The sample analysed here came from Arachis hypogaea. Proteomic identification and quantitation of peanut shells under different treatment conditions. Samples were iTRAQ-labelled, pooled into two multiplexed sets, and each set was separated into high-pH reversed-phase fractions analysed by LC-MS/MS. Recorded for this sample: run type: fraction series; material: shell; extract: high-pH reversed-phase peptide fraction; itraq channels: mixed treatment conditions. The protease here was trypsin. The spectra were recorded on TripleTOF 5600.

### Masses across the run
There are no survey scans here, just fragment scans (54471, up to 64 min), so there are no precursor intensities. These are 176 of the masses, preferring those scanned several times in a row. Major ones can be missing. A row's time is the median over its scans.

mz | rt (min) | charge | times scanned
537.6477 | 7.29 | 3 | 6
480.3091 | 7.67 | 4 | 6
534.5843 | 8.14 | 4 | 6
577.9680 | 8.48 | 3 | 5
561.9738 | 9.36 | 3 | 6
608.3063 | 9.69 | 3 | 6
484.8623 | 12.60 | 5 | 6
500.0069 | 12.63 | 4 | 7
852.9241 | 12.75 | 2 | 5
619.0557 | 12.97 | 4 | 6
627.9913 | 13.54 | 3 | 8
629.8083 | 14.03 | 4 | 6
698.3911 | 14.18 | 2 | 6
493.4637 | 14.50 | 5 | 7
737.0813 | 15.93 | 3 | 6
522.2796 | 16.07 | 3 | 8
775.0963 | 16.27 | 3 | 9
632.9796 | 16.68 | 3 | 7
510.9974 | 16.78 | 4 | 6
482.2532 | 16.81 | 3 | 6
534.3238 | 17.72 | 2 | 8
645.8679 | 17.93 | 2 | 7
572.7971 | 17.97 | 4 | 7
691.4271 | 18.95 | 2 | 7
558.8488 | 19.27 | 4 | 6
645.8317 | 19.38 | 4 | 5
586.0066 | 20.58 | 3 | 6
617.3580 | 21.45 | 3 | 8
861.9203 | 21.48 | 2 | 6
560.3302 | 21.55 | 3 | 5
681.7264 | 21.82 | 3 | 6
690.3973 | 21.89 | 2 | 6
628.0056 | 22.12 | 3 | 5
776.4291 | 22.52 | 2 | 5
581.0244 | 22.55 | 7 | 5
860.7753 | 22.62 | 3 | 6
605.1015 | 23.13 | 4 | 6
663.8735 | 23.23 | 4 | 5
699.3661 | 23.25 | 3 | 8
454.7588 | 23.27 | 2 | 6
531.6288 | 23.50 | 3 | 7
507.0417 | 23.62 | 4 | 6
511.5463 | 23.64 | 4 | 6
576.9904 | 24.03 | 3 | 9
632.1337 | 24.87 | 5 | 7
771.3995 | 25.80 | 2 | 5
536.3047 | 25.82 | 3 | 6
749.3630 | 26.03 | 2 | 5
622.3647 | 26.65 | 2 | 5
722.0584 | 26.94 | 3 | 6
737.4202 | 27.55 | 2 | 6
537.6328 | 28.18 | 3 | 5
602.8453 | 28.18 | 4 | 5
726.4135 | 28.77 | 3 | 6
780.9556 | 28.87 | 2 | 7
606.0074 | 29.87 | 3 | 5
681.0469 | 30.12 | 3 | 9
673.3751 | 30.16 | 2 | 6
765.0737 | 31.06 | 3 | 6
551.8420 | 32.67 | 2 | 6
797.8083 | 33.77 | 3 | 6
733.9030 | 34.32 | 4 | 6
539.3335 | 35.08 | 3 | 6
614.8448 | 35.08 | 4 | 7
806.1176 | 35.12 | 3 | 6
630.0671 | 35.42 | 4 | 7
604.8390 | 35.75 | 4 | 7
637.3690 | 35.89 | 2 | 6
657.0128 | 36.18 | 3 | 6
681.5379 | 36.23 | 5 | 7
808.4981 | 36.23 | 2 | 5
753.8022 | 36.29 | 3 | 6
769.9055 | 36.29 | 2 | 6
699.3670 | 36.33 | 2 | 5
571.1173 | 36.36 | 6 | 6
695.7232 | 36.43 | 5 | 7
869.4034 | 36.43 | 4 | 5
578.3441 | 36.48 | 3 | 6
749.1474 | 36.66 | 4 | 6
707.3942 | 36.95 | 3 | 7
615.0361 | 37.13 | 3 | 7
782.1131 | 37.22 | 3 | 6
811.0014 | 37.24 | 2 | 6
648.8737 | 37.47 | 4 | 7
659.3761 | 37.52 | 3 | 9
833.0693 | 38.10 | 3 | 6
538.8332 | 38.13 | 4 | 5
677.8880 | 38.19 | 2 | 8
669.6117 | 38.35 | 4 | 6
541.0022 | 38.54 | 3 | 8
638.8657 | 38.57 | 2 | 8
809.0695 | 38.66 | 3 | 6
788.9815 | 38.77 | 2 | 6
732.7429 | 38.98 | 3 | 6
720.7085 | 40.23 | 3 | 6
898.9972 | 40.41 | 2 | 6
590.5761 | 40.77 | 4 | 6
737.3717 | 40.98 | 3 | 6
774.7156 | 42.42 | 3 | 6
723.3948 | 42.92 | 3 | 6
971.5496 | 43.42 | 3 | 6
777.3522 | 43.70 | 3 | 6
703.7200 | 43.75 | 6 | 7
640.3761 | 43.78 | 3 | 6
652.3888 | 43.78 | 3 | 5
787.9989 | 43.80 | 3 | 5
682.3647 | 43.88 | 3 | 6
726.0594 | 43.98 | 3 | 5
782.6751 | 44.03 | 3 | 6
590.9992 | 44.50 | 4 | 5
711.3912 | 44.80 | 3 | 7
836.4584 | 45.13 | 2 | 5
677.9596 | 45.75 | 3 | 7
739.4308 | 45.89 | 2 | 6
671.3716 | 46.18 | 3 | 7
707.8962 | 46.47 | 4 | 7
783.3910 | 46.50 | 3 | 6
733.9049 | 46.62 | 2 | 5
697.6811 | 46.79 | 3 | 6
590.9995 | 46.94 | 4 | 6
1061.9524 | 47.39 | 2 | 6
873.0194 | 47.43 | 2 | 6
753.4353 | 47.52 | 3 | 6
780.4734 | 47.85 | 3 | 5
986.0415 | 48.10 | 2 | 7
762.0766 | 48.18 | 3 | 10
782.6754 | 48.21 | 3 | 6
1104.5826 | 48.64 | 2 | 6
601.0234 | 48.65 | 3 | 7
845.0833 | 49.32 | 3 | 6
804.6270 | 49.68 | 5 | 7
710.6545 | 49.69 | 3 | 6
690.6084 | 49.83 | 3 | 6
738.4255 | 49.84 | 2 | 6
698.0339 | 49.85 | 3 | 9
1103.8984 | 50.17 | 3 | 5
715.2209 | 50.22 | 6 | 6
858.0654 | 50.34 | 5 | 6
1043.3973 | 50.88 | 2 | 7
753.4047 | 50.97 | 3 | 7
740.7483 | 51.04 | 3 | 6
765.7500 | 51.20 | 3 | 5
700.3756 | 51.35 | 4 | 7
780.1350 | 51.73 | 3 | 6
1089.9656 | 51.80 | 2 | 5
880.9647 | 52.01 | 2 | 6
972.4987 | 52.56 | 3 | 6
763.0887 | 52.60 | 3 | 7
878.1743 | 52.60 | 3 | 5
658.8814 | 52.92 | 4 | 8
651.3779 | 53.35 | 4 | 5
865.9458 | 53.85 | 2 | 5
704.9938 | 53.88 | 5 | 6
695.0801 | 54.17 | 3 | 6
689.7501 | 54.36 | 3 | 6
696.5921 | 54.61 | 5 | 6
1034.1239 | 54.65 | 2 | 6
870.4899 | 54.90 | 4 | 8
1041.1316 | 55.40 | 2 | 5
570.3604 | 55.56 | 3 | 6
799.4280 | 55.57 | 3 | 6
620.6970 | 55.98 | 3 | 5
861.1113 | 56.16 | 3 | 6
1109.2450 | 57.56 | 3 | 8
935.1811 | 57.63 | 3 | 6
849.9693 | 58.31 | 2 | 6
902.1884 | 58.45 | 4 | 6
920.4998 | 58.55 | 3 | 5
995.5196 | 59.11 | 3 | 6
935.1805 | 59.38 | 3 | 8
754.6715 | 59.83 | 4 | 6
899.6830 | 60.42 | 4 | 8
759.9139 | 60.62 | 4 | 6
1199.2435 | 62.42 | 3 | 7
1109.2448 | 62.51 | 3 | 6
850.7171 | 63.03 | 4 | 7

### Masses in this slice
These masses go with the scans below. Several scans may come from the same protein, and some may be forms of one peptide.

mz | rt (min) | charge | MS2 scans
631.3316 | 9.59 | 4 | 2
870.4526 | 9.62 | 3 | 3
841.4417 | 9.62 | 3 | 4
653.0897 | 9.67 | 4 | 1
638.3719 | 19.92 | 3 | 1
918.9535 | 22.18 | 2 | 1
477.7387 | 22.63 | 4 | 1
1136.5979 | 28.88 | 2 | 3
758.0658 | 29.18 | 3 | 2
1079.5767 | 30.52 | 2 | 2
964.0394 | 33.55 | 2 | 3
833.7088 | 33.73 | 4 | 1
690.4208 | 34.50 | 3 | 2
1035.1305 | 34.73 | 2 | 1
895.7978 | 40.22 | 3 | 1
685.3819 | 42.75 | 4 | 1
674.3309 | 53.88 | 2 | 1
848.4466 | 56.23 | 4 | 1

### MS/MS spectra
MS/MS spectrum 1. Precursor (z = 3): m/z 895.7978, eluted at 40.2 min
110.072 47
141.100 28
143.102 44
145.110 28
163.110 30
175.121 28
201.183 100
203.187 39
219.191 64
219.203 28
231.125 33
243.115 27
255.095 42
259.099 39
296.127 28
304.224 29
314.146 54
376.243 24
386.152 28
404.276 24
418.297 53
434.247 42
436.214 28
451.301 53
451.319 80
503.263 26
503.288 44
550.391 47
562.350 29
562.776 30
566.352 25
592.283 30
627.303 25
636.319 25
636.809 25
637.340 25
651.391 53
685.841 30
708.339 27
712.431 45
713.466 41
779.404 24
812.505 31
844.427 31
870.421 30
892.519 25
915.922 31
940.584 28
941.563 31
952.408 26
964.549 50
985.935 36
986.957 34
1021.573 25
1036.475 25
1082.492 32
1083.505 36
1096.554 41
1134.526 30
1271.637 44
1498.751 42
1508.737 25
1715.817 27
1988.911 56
Peptide candidates: unassigned

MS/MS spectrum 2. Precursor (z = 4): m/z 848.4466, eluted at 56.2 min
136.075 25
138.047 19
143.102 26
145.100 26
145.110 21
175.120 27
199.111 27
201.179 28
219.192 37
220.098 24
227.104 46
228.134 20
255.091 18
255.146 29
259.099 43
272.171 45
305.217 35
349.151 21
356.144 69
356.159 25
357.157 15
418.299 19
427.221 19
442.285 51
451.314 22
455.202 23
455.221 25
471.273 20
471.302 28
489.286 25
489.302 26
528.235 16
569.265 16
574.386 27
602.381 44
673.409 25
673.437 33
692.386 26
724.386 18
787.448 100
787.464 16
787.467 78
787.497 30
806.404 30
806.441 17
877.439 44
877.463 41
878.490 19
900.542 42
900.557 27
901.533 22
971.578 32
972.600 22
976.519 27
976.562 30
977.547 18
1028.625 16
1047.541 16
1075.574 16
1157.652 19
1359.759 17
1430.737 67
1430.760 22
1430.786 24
Peptide candidates:
  (itraq8)-PSIANLAGENSFIDNLPEEVVANSYGLPR - 99%
What each peak is: 136.075 (immonium Y), 175.120 (y1), 255.146 (y2-17), 272.171 (y2), 349.151 (int NSF), 356.144 (int PEE), 442.285 (y4), 489.302 (b2), 574.386 (a3), 602.381 (b3), 673.409 (b4), 692.386 (y6), 787.464 (b5), 806.404 (y7), 877.463 (y8), 900.542 (b6), 971.578 (b7), 976.519 (y9), 1075.574 (y10), 1157.652 (b9), 1430.737 (y13)

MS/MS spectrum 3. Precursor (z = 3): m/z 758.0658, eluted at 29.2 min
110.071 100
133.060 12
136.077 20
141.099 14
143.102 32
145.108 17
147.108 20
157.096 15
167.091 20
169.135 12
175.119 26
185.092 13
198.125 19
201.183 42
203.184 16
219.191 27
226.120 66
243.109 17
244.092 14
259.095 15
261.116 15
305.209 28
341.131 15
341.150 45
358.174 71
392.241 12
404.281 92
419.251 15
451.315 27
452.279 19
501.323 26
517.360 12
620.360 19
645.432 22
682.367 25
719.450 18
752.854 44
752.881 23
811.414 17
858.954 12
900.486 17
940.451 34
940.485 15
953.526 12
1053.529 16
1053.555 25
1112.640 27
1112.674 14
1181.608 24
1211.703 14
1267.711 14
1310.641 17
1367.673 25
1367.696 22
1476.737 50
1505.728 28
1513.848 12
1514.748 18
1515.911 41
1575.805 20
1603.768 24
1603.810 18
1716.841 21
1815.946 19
Peptide candidates:
  (itraq8)-VYDEELQEGHVLVVPQN - 99%
What each peak is: 110.071 (immonium H), 133.060 (y1), 136.077 (immonium Y), 198.125 (int PQ-28), 226.120 (int PQ), 243.109 (y2-18), 244.092 (y2-17), 259.095 (int EE), 261.116 (y2), 341.150 (y3-17), 358.174 (y3), 404.281 (b1), 682.367 (b3), 752.854 (b10^2), 811.414 (b4), 858.954 (b12^2), 940.451 (b5), 1053.529 (b6), 1181.608 (b7), 1310.641 (b8), 1367.673 (b9), 1603.810 (b11), 1716.841 (b12), 1815.946 (b13)

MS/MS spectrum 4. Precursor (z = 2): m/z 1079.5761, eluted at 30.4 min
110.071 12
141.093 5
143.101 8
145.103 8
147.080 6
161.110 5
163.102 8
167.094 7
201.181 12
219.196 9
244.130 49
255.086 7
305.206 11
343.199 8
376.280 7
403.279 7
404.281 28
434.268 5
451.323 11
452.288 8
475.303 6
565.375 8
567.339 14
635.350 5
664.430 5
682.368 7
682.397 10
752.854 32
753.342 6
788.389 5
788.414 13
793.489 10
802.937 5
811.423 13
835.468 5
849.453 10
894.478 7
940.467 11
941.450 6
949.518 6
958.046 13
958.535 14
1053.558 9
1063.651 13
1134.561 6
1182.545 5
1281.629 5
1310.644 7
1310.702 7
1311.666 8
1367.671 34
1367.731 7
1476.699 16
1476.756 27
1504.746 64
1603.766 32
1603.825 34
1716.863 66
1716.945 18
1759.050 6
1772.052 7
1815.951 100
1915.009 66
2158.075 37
Compared with scan 3, this peptide measures about 114.04 Da lighter. Shared peaks include that scan's b3, b4, b5, b8, b9, b10^2, b12 and b13. Moved by the same mass: scan 3's y3 to 244.130 (y2 here).
Peptide candidates:
  (itraq8)-VYDEELQEGHVLVVPQ - 99%
What each peak is: 110.071 (immonium H), 244.130 (y2), 343.199 (y3), 376.280 (a1), 404.281 (b1), 567.339 (b2), 682.368 (b3), 752.854 (b10^2), 811.423 (b4), 940.467 (b5), 1053.558 (b6), 1310.644 (b8), 1367.671 (b9), 1476.756 (y13), 1504.746 (b10), 1603.766 (b11), 1716.863 (b12), 1815.951 (b13), 1915.009 (b14)

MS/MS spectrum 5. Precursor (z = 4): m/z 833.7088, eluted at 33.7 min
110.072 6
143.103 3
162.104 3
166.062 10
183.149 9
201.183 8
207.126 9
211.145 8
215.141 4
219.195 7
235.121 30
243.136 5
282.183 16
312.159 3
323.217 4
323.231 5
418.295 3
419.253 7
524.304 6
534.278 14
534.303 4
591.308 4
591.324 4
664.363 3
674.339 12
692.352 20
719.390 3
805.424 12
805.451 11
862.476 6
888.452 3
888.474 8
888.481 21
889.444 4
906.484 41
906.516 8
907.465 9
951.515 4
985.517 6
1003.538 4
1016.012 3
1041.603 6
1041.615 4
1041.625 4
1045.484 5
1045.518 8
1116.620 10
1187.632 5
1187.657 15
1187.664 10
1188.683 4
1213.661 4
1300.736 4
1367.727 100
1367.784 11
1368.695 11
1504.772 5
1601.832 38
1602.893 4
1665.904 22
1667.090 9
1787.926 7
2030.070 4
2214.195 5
Peptide candidates: unknown

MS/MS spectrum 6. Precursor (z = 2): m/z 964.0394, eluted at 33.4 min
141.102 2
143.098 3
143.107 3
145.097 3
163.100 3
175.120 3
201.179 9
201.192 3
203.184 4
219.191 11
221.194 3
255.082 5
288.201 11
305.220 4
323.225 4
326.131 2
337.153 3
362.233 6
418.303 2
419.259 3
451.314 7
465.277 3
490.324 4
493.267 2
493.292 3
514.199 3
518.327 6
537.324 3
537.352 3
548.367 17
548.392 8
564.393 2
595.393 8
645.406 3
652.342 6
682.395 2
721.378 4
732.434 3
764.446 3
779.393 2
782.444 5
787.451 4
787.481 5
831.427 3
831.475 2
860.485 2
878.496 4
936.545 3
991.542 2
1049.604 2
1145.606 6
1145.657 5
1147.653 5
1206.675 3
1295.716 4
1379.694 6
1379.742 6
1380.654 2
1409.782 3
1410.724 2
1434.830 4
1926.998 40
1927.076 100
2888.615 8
Peptide candidates:
  (itraq8)-GGVYTPGIVFGATDLR - 90%
What each peak is: 175.120 (y1), 288.201 (y2), 362.233 (b1), 419.259 (b2), 490.324 (a3), 518.327 (b3), 779.393 (y7), 782.444 (b5), 991.542 (y9), 1049.604 (b8), 1295.716 (b10)

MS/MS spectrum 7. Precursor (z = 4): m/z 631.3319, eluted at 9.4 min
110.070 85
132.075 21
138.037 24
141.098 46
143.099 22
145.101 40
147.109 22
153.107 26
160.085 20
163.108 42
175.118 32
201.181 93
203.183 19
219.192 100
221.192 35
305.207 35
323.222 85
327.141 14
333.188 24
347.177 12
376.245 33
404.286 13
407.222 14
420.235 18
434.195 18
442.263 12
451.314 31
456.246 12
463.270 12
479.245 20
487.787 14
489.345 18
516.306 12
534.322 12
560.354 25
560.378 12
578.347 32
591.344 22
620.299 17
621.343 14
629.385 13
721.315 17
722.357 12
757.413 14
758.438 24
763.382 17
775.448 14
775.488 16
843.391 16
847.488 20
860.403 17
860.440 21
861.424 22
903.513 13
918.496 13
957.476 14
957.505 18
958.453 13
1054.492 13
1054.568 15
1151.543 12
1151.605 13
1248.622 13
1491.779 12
Peptide candidates:
  (itraq8)-ATTPTAAPATSPPPPPSEVDASR - 75%
  other - 25%
What each peak is: 175.118 (y1), 333.188 (y3), 376.245 (b1), 479.245 (y9^2), 578.347 (b3), 758.438 (b5-18), 843.391 (y8-17), 847.488 (b6), 860.403 (y8), 957.476 (y9), 1248.622 (y12)

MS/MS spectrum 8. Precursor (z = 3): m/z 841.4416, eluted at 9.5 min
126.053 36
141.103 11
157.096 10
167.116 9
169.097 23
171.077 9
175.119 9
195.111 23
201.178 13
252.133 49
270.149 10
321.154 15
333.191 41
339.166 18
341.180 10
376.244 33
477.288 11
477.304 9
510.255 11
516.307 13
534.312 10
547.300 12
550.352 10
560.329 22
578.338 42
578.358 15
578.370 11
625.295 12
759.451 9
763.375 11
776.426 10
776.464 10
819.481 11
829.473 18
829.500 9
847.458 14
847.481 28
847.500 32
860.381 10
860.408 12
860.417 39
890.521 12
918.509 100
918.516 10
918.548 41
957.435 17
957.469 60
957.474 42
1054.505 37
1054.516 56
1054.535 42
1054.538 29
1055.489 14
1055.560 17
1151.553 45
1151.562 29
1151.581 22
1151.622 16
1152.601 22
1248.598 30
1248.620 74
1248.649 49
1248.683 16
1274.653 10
Peptide candidates:
  (itraq8)-ATTPTAAPATSPPPPPSEVDASR - 99%
What each peak is: 175.119 (y1), 333.191 (y3), 341.180 (int PTAA), 376.244 (b1), 477.304 (b2), 510.255 (int PPSEV), 550.352 (a3), 560.329 (b3-18), 578.338 (b3), 819.481 (a6), 829.473 (b6-18), 847.481 (b6), 860.408 (y8), 890.521 (a7), 918.516 (b7), 957.469 (y9), 1054.516 (y10), 1151.562 (y11), 1248.620 (y12)

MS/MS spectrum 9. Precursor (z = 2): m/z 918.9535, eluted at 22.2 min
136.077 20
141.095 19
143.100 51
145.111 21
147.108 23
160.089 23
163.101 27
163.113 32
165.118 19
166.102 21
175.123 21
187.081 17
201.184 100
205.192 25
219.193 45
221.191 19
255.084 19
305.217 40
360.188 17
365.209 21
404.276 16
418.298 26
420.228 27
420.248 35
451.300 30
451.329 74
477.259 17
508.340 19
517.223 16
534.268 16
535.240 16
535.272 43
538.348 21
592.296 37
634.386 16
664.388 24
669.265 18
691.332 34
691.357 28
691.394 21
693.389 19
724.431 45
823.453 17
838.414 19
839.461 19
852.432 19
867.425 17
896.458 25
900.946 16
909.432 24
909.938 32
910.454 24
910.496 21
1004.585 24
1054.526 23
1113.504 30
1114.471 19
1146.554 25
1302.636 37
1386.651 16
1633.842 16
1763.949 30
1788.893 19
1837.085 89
Peptide candidates:
  (itraq8)-DDGVFC(cam)DSWK(itraq8) - 99%
What each peak is: 420.248 (b1), 535.272 (b2), 592.296 (b3), 691.357 (b4), 724.431 (y3), 838.414 (b5), 839.461 (y4), 909.938 (p-18^2), 910.454 (p-17^2), 1113.504 (b7), 1146.554 (y6), 1302.636 (y8)

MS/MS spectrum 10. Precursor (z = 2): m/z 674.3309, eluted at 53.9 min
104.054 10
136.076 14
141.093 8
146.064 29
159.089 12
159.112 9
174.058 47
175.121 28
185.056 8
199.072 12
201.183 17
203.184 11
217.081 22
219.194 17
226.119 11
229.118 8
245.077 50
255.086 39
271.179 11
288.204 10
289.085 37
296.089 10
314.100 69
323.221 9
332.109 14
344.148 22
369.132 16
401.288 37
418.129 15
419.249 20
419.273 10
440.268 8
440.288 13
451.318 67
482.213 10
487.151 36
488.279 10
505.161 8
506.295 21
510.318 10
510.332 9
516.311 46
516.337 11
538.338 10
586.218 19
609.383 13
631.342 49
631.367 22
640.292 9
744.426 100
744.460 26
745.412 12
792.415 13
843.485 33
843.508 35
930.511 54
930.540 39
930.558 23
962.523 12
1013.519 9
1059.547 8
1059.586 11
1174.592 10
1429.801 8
Peptide candidates:
  (ac)-MDESVLDDIIR - 99%
What each peak is: 104.054 (immonium M), 146.064 (a1), 174.058 (b1), 175.121 (y1), 199.072 (int ES-18), 217.081 (int ES), 229.118 (int LD), 245.077 (int DE), 271.179 (y2-17), 288.204 (y2), 289.085 (b2), 314.100 (int DES-18), 332.109 (int DES), 344.148 (int LDD), 401.288 (y3), 418.129 (b3), 487.151 (b4-18), 505.161 (b4), 516.311 (y4), 586.218 (b5-18), 631.342 (y5), 744.426 (y6), 843.485 (y7), 1174.592 (y10)

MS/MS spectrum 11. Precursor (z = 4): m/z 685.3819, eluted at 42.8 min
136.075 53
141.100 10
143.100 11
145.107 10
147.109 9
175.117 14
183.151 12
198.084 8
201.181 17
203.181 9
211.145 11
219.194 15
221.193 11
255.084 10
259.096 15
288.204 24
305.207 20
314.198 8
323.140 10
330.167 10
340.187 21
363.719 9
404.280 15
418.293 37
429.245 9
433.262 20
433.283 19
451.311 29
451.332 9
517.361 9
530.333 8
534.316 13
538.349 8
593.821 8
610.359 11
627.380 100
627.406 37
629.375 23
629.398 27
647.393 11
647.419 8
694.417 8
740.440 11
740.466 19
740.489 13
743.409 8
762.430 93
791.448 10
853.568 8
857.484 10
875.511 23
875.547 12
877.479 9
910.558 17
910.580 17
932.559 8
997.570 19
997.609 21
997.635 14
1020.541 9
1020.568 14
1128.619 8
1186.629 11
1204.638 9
Peptide candidates: no reliable match

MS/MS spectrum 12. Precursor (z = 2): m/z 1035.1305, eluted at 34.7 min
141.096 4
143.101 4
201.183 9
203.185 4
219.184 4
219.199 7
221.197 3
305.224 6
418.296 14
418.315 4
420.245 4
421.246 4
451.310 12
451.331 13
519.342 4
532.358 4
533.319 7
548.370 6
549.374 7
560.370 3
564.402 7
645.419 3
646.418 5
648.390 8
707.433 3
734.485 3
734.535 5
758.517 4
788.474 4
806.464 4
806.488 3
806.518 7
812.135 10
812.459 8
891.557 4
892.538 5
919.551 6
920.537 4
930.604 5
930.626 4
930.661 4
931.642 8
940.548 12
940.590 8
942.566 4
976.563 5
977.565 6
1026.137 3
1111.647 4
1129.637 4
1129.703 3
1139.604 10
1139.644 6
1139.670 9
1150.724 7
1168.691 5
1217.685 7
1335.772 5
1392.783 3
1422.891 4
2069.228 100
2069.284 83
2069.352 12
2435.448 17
Peptide candidates:
  (itraq8)-LTEGTLGYPVGLIK(itraq8) - 99%
What each peak is: 418.296 (b1), 451.310 (y1), 519.342 (b2), 564.402 (y2), 648.390 (b3), 806.464 (b5), 919.551 (b6), 930.626 (y6), 976.563 (b7), 1026.137 (p-18^2), 1139.644 (b8), 1150.724 (y8), 1335.772 (b10), 1392.783 (b11)

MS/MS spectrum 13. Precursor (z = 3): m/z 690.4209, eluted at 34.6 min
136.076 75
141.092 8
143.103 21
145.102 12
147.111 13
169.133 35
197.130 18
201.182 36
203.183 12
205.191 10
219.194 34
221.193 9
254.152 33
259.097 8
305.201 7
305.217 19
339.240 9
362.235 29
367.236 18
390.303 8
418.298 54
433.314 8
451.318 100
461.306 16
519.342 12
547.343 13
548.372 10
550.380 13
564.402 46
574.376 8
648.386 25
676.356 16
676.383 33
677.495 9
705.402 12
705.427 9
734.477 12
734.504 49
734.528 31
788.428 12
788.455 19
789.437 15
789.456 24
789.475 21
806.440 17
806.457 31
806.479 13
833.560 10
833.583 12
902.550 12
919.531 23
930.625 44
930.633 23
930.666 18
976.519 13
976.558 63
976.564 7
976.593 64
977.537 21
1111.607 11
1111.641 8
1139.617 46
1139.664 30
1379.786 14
Same neutral mass as scan 12, in a different charge state and at about the same time. Recurring here: that scan's b2, b3, b5, b6, b7, y1, y2 and y6.
Peptide candidates:
  (itraq8)-LTEGTLGYPVGLIK(itraq8) - 99%
What each peak is: 136.076 (immonium Y), 169.133 (int PV-28), 197.130 (int PV), 367.236 (int PVGL), 390.303 (a1), 418.298 (b1), 451.318 (y1), 519.342 (b2), 547.343 (y7^2), 564.402 (y2), 648.386 (b3), 677.495 (y3), 705.402 (b4), 734.504 (y4), 788.455 (b5-18), 806.457 (b5), 833.583 (y5), 919.531 (b6), 930.625 (y6), 976.564 (b7), 1139.617 (b8)

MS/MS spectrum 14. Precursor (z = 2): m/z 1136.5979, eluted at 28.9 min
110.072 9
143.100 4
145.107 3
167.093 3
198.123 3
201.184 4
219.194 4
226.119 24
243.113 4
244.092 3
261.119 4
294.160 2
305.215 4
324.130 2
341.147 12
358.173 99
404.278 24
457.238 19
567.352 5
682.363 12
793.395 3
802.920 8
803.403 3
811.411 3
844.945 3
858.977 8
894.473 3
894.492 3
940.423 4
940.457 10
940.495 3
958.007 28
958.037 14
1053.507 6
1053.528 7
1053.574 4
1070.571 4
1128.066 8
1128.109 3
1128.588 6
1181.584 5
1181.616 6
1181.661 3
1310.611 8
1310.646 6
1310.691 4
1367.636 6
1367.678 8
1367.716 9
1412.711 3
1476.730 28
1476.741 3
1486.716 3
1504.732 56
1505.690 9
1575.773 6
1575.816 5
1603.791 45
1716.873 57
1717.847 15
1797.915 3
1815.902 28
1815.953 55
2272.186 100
Same neutral mass as scan 3, in a different charge state and at about the same time. The peaks in common include that scan's b7, b8, b9, b11, b12, b13, y2 and y3.
Peptide candidates:
  (itraq8)-VYDEELQEGHVLVVPQN - 99%
What each peak is: 110.072 (immonium H), 198.123 (int PQ-28), 226.119 (int PQ), 244.092 (y2-17), 261.119 (y2), 305.215 (cleaved tag), 324.130 (int EGH), 341.147 (y3-17), 358.173 (y3), 404.278 (b1), 457.238 (y4), 567.352 (b2), 682.363 (b3), 793.395 (b4-18), 811.411 (b4), 940.457 (b5), 958.007 (b14^2), 1053.528 (b6), 1070.571 (b16^2), 1128.066 (p-17^2), 1181.584 (b7), 1310.646 (b8), 1367.678 (b9), 1476.730 (a10), 1486.716 (b10-18), 1504.732 (b10), 1603.791 (b11), 1716.873 (b12), 1797.915 (b13-18), 1815.953 (b13), 2272.186 (p)

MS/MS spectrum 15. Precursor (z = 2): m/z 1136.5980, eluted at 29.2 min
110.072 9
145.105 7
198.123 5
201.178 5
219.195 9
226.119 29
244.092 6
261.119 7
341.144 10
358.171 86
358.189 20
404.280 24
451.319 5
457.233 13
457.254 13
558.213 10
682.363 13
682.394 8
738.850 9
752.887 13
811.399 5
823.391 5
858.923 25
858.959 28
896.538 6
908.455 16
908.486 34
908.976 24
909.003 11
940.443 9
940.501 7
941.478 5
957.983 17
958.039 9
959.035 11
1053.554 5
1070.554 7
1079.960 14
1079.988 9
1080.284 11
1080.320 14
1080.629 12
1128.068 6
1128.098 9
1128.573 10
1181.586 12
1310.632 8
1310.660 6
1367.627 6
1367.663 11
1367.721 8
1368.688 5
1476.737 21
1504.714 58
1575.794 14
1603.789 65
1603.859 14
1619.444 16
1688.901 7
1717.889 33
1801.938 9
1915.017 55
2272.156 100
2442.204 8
The same precursor as scan 14 and at about the same time. Recurring here: that scan's b8, b9, b10, b11, b16^2, y2, y3 and y4.
Peptide candidates:
  (itraq8)-VYDEELQEGHVLVVPQN - 99%
What each peak is: 110.072 (immonium H), 198.123 (int PQ-28), 226.119 (int PQ), 244.092 (y2-17), 261.119 (y2), 341.144 (y3-17), 358.171 (y3), 404.280 (b1), 457.233 (y4), 682.363 (b3), 811.399 (b4), 908.486 (b13^2), 940.443 (b5), 1053.554 (b6), 1070.554 (b16^2), 1128.068 (p-17^2), 1128.573 (p-17^2+i), 1181.586 (b7), 1310.632 (b8), 1367.663 (b9), 1504.714 (b10), 1575.794 (a11), 1603.789 (b11), 1915.017 (b14), 2272.156 (p)

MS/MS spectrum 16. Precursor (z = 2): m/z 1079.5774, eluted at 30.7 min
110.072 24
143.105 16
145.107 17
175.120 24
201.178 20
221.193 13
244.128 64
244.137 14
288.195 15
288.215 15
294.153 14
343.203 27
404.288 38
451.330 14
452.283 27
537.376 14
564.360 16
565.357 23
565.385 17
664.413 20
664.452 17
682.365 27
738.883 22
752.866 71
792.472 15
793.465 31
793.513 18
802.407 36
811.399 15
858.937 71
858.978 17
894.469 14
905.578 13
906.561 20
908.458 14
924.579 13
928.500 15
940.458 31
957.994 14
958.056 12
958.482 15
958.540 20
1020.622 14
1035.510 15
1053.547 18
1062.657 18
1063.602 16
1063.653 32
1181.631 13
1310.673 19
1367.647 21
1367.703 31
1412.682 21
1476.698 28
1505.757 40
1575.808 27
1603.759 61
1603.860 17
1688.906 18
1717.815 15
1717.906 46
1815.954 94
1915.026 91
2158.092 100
The same precursor as scan 4 and at about the same time. Recurring here: that scan's b6, b9, b10^2, b11, b13, b14, y2 and y3.
Peptide candidates:
  (itraq8)-VYDEELQEGHVLVVPQ - 99%
What each peak is: 110.072 (immonium H), 244.128 (y2), 294.153 (int GHV), 343.203 (y3), 404.288 (b1), 682.365 (b3), 738.883 (y13^2), 752.866 (b10^2), 802.407 (b11^2), 811.399 (b4), 858.937 (b12^2), 908.458 (b13^2), 940.458 (b5), 957.994 (b14^2), 1035.510 (b6-18), 1053.547 (b6), 1367.647 (b9), 1603.759 (b11), 1815.954 (b13), 1915.026 (b14)

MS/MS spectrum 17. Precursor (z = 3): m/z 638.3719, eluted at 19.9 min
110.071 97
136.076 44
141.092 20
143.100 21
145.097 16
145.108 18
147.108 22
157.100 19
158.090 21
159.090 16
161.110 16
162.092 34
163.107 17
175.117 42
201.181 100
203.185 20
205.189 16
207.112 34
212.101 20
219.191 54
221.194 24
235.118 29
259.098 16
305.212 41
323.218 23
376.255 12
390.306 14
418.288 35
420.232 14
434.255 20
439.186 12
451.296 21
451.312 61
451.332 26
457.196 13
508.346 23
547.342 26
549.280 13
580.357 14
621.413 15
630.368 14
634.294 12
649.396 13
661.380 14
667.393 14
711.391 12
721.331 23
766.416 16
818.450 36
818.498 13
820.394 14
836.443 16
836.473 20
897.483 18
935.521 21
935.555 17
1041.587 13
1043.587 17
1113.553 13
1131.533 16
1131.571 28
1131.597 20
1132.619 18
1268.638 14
Peptide candidates:
  (itraq8)-IETSTVLVEGEK(itraq8) - 90%
What each peak is: 305.212 (cleaved tag), 390.306 (a1), 418.288 (b1), 451.312 (y1), 547.342 (b2), 580.357 (y2), 630.368 (b3-18), 766.416 (y4), 818.450 (b5-18), 836.473 (b5), 935.521 (b6)

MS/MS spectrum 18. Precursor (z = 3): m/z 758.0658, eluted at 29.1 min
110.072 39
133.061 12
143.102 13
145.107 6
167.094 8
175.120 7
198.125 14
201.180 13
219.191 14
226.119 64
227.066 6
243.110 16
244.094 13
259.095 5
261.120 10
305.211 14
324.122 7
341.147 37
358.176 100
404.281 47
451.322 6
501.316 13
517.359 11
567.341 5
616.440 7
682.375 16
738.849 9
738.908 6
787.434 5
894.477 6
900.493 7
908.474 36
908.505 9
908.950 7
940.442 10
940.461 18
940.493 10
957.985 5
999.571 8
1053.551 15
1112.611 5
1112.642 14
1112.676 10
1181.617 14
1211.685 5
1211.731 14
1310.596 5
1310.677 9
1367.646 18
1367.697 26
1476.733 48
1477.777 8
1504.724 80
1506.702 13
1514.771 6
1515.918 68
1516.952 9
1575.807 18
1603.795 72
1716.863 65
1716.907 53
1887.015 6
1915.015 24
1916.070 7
Same precursor as scan 3 and at about the same time. Recurring here: scan 3's b6, b7, b9, b11, b12, y1, y2 and y3.
Peptide candidates:
  (itraq8)-VYDEELQEGHVLVVPQN - 99%
What each peak is: 110.072 (immonium H), 133.061 (y1), 198.125 (int PQ-28), 226.119 (int PQ), 243.110 (y2-18), 244.094 (y2-17), 259.095 (int EE), 261.120 (y2), 305.211 (cleaved tag), 341.147 (y3-17), 358.176 (y3), 404.281 (b1), 567.341 (b2), 682.375 (b3), 908.474 (b13^2), 940.461 (b5), 1053.551 (b6), 1181.617 (b7), 1367.646 (b9), 1476.733 (a10), 1504.724 (b10), 1575.807 (a11), 1603.795 (b11), 1716.863 (b12), 1887.015 (a14), 1915.015 (b14)

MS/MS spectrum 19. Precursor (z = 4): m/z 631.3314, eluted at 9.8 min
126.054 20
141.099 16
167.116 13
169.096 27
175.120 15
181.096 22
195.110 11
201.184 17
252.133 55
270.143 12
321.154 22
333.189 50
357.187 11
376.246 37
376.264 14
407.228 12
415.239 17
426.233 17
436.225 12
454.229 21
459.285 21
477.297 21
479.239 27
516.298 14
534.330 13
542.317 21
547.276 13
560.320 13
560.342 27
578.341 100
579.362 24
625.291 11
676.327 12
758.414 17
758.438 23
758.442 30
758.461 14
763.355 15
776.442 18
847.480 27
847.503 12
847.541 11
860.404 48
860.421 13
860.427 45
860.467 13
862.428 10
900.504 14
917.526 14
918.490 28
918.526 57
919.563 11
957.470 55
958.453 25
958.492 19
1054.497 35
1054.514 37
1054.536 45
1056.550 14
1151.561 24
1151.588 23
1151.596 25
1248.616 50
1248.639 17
The same neutral mass as scan 8, in a different charge state and at about the same time. Recurring here: scan 8's b7, y1, y3, y8, y9, y10, y11 and y12.
Peptide candidates:
  (itraq8)-ATTPTAAPATSPPPPPSEVDASR - 99%
What each peak is: 169.096 (int AP), 175.120 (y1), 252.133 (int PTA-18), 270.143 (int PTA), 333.189 (y3), 376.246 (b1), 454.229 (int PATSP), 459.285 (b2-18), 477.297 (b2), 479.239 (y9^2), 547.276 (y5), 560.342 (b3-18), 578.341 (b3), 676.327 (y6), 758.438 (b5-18), 763.355 (y7), 776.442 (b5), 847.480 (b6), 860.404 (y8), 900.504 (b7-18), 918.526 (b7), 957.470 (y9), 1054.514 (y10), 1151.561 (y11), 1248.616 (y12)

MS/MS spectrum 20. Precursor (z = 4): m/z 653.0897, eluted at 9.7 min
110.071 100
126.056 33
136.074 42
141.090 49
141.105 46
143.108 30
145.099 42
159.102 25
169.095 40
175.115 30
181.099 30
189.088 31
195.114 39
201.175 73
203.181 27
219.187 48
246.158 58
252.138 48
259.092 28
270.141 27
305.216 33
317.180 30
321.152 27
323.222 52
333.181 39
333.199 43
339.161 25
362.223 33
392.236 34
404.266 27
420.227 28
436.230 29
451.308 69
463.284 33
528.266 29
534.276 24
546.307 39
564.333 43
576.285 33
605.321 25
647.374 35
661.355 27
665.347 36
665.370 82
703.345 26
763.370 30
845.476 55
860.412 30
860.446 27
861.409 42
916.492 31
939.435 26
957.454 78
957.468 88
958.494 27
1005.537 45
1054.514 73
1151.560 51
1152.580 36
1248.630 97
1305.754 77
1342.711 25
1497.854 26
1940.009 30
Relative to scan 8, this peptide measures about 87.03 Da heavier. The peaks in common include scan 8's y8, y9, y10, y11 and y12. Moved by the same mass: scan 8's b2 to 564.333 (b3 here), b3 to 665.370 (b4 here), b7 to 1005.537 (b8 here).
Peptide candidates:
  (itraq8)-SATTPTAAPATSPPPPPSEVDASR - 90%
What each peak is: 305.216 (cleaved tag), 463.284 (b2), 564.333 (b3), 576.285 (y11^2), 647.374 (b4-18), 665.370 (b4), 763.370 (y7), 845.476 (b6-18), 860.412 (y8), 916.492 (b7-18), 939.435 (y9-18), 957.468 (y9), 1005.537 (b8), 1054.514 (y10), 1151.560 (y11), 1248.630 (y12)

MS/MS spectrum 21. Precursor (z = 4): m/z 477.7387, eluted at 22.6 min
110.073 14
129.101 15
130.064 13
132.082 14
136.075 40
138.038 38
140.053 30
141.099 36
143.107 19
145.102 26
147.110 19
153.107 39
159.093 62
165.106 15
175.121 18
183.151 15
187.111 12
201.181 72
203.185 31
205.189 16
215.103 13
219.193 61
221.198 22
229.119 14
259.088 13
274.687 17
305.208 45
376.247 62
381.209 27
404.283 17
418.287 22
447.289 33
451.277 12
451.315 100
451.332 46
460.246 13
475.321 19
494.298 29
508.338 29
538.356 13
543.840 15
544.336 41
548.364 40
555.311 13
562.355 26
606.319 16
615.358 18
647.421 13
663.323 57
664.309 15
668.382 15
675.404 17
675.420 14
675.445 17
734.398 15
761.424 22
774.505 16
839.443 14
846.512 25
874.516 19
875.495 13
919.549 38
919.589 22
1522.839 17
Peptide candidates:
  (itraq8)-ADDGVFC(cam)DSWK(itraq8) - 90%
What each peak is: 159.093 (immonium W), 376.247 (b1), 451.315 (y1), 663.323 (b4), 839.443 (y4)

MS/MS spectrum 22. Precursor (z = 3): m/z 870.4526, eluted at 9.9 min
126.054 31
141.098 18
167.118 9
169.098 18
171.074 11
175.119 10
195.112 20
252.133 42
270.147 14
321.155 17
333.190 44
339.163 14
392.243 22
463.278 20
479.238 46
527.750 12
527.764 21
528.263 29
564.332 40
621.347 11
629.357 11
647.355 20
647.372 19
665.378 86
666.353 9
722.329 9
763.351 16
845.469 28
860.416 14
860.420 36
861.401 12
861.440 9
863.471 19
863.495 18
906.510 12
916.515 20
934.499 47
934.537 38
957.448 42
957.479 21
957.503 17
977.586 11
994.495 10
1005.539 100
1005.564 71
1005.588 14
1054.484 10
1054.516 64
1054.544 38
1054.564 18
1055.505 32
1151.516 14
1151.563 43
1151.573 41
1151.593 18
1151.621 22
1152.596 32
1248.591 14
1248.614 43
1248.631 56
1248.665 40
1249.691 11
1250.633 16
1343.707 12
Same neutral mass as scan 20, in a different charge state and at about the same time. The peaks in common include scan 20's b2, b3, b4, y8, y9, y10, y11 and y12.
Peptide candidates:
  (itraq8)-SATTPTAAPATSPPPPPSEVDASR - 99%
What each peak is: 167.118 (int PP-28), 169.098 (int AP), 175.119 (y1), 195.112 (int PP), 252.133 (int PTA-18), 270.147 (int PTA), 333.190 (y3), 392.243 (b1), 463.278 (b2), 479.238 (y9^2), 527.764 (y10^2), 564.332 (b3), 647.372 (b4-18), 665.378 (b4), 763.351 (y7), 845.469 (b6-18), 860.416 (y8), 863.471 (b6), 916.515 (b7-18), 934.499 (b7), 957.479 (y9), 1005.564 (b8), 1054.516 (y10), 1151.573 (y11), 1248.614 (y12), 1343.707 (b12-18)

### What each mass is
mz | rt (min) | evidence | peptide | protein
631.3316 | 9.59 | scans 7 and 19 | (itraq8)-ATTPTAAPATSPPPPPSEVDASR | Ferredoxin--nitrite reductase, chloroplastic (A0A444X377)
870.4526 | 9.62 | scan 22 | (itraq8)-SATTPTAAPATSPPPPPSEVDASR | Ferredoxin--nitrite reductase, chloroplastic (A0A444X377)
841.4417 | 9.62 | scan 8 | (itraq8)-ATTPTAAPATSPPPPPSEVDASR | Ferredoxin--nitrite reductase, chloroplastic (A0A444X377)
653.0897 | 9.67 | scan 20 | (itraq8)-SATTPTAAPATSPPPPPSEVDASR | Ferredoxin--nitrite reductase, chloroplastic (A0A444X377)
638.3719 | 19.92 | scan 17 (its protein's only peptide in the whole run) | (itraq8)-IETSTVLVEGEK(itraq8) | EF-hand domain-containing protein (A0A445D5W4) (rests on one peptide)
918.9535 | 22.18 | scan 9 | (itraq8)-DDGVFC(cam)DSWK(itraq8) | Acid phosphatase (A0A445D3J8)
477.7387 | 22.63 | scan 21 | (itraq8)-ADDGVFC(cam)DSWK(itraq8) | Acid phosphatase (A0A445D3J8)
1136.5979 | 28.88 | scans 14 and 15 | (itraq8)-VYDEELQEGHVLVVPQN | Arachin 6 (A1DZF0)
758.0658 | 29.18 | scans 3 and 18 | (itraq8)-VYDEELQEGHVLVVPQN | Arachin 6 (A1DZF0)
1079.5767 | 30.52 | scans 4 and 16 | (itraq8)-VYDEELQEGHVLVVPQ | Arachin 6 (A1DZF0)
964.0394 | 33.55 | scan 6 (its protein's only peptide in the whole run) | (itraq8)-GGVYTPGIVFGATDLR | Saccharopine dehydrogenase NADP binding domain-containing protein (A0A444X8U6) (rests on one peptide)
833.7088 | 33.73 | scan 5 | unassigned | -
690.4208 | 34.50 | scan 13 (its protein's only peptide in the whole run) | (itraq8)-LTEGTLGYPVGLIK(itraq8) | Benzyl alcohol O-benzoyltransferase (A0A445BJY0) (rests on one peptide)
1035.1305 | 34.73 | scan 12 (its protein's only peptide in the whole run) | (itraq8)-LTEGTLGYPVGLIK(itraq8) | Benzyl alcohol O-benzoyltransferase (A0A445BJY0) (rests on one peptide)
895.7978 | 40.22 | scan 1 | unassigned | -
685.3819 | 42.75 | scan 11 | unassigned | -
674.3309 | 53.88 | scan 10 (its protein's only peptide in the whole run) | (ac)-MDESVLDDIIR | Serine/threonine-protein phosphatase (A0A444ZZ88) (rests on one peptide)
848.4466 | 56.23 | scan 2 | (itraq8)-PSIANLAGENSFIDNLPEEVVANSYGLPR | Arachin 6 (A1DZF0)

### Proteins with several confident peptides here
- Scans 2, 3, 4, 14, 15, 16 and 18: 3 peptides of Arachin 6 (A1DZF0). These scans cover residues 435-451 and 474-502 of its 529 residues.
- Scans 8, 19, 20 and 22: 2 peptides of Ferredoxin--nitrite reductase, chloroplastic (Ahy_B10g103087, A0A444X377). These scans cover residues 30-53 of its 594 residues. Scan 7 may belong here too.
- Scans 9 and 21: 2 peptides of Acid phosphatase (Ahy_A05g023306, A0A445D3J8). These scans cover residues 44-54 of its 262 residues.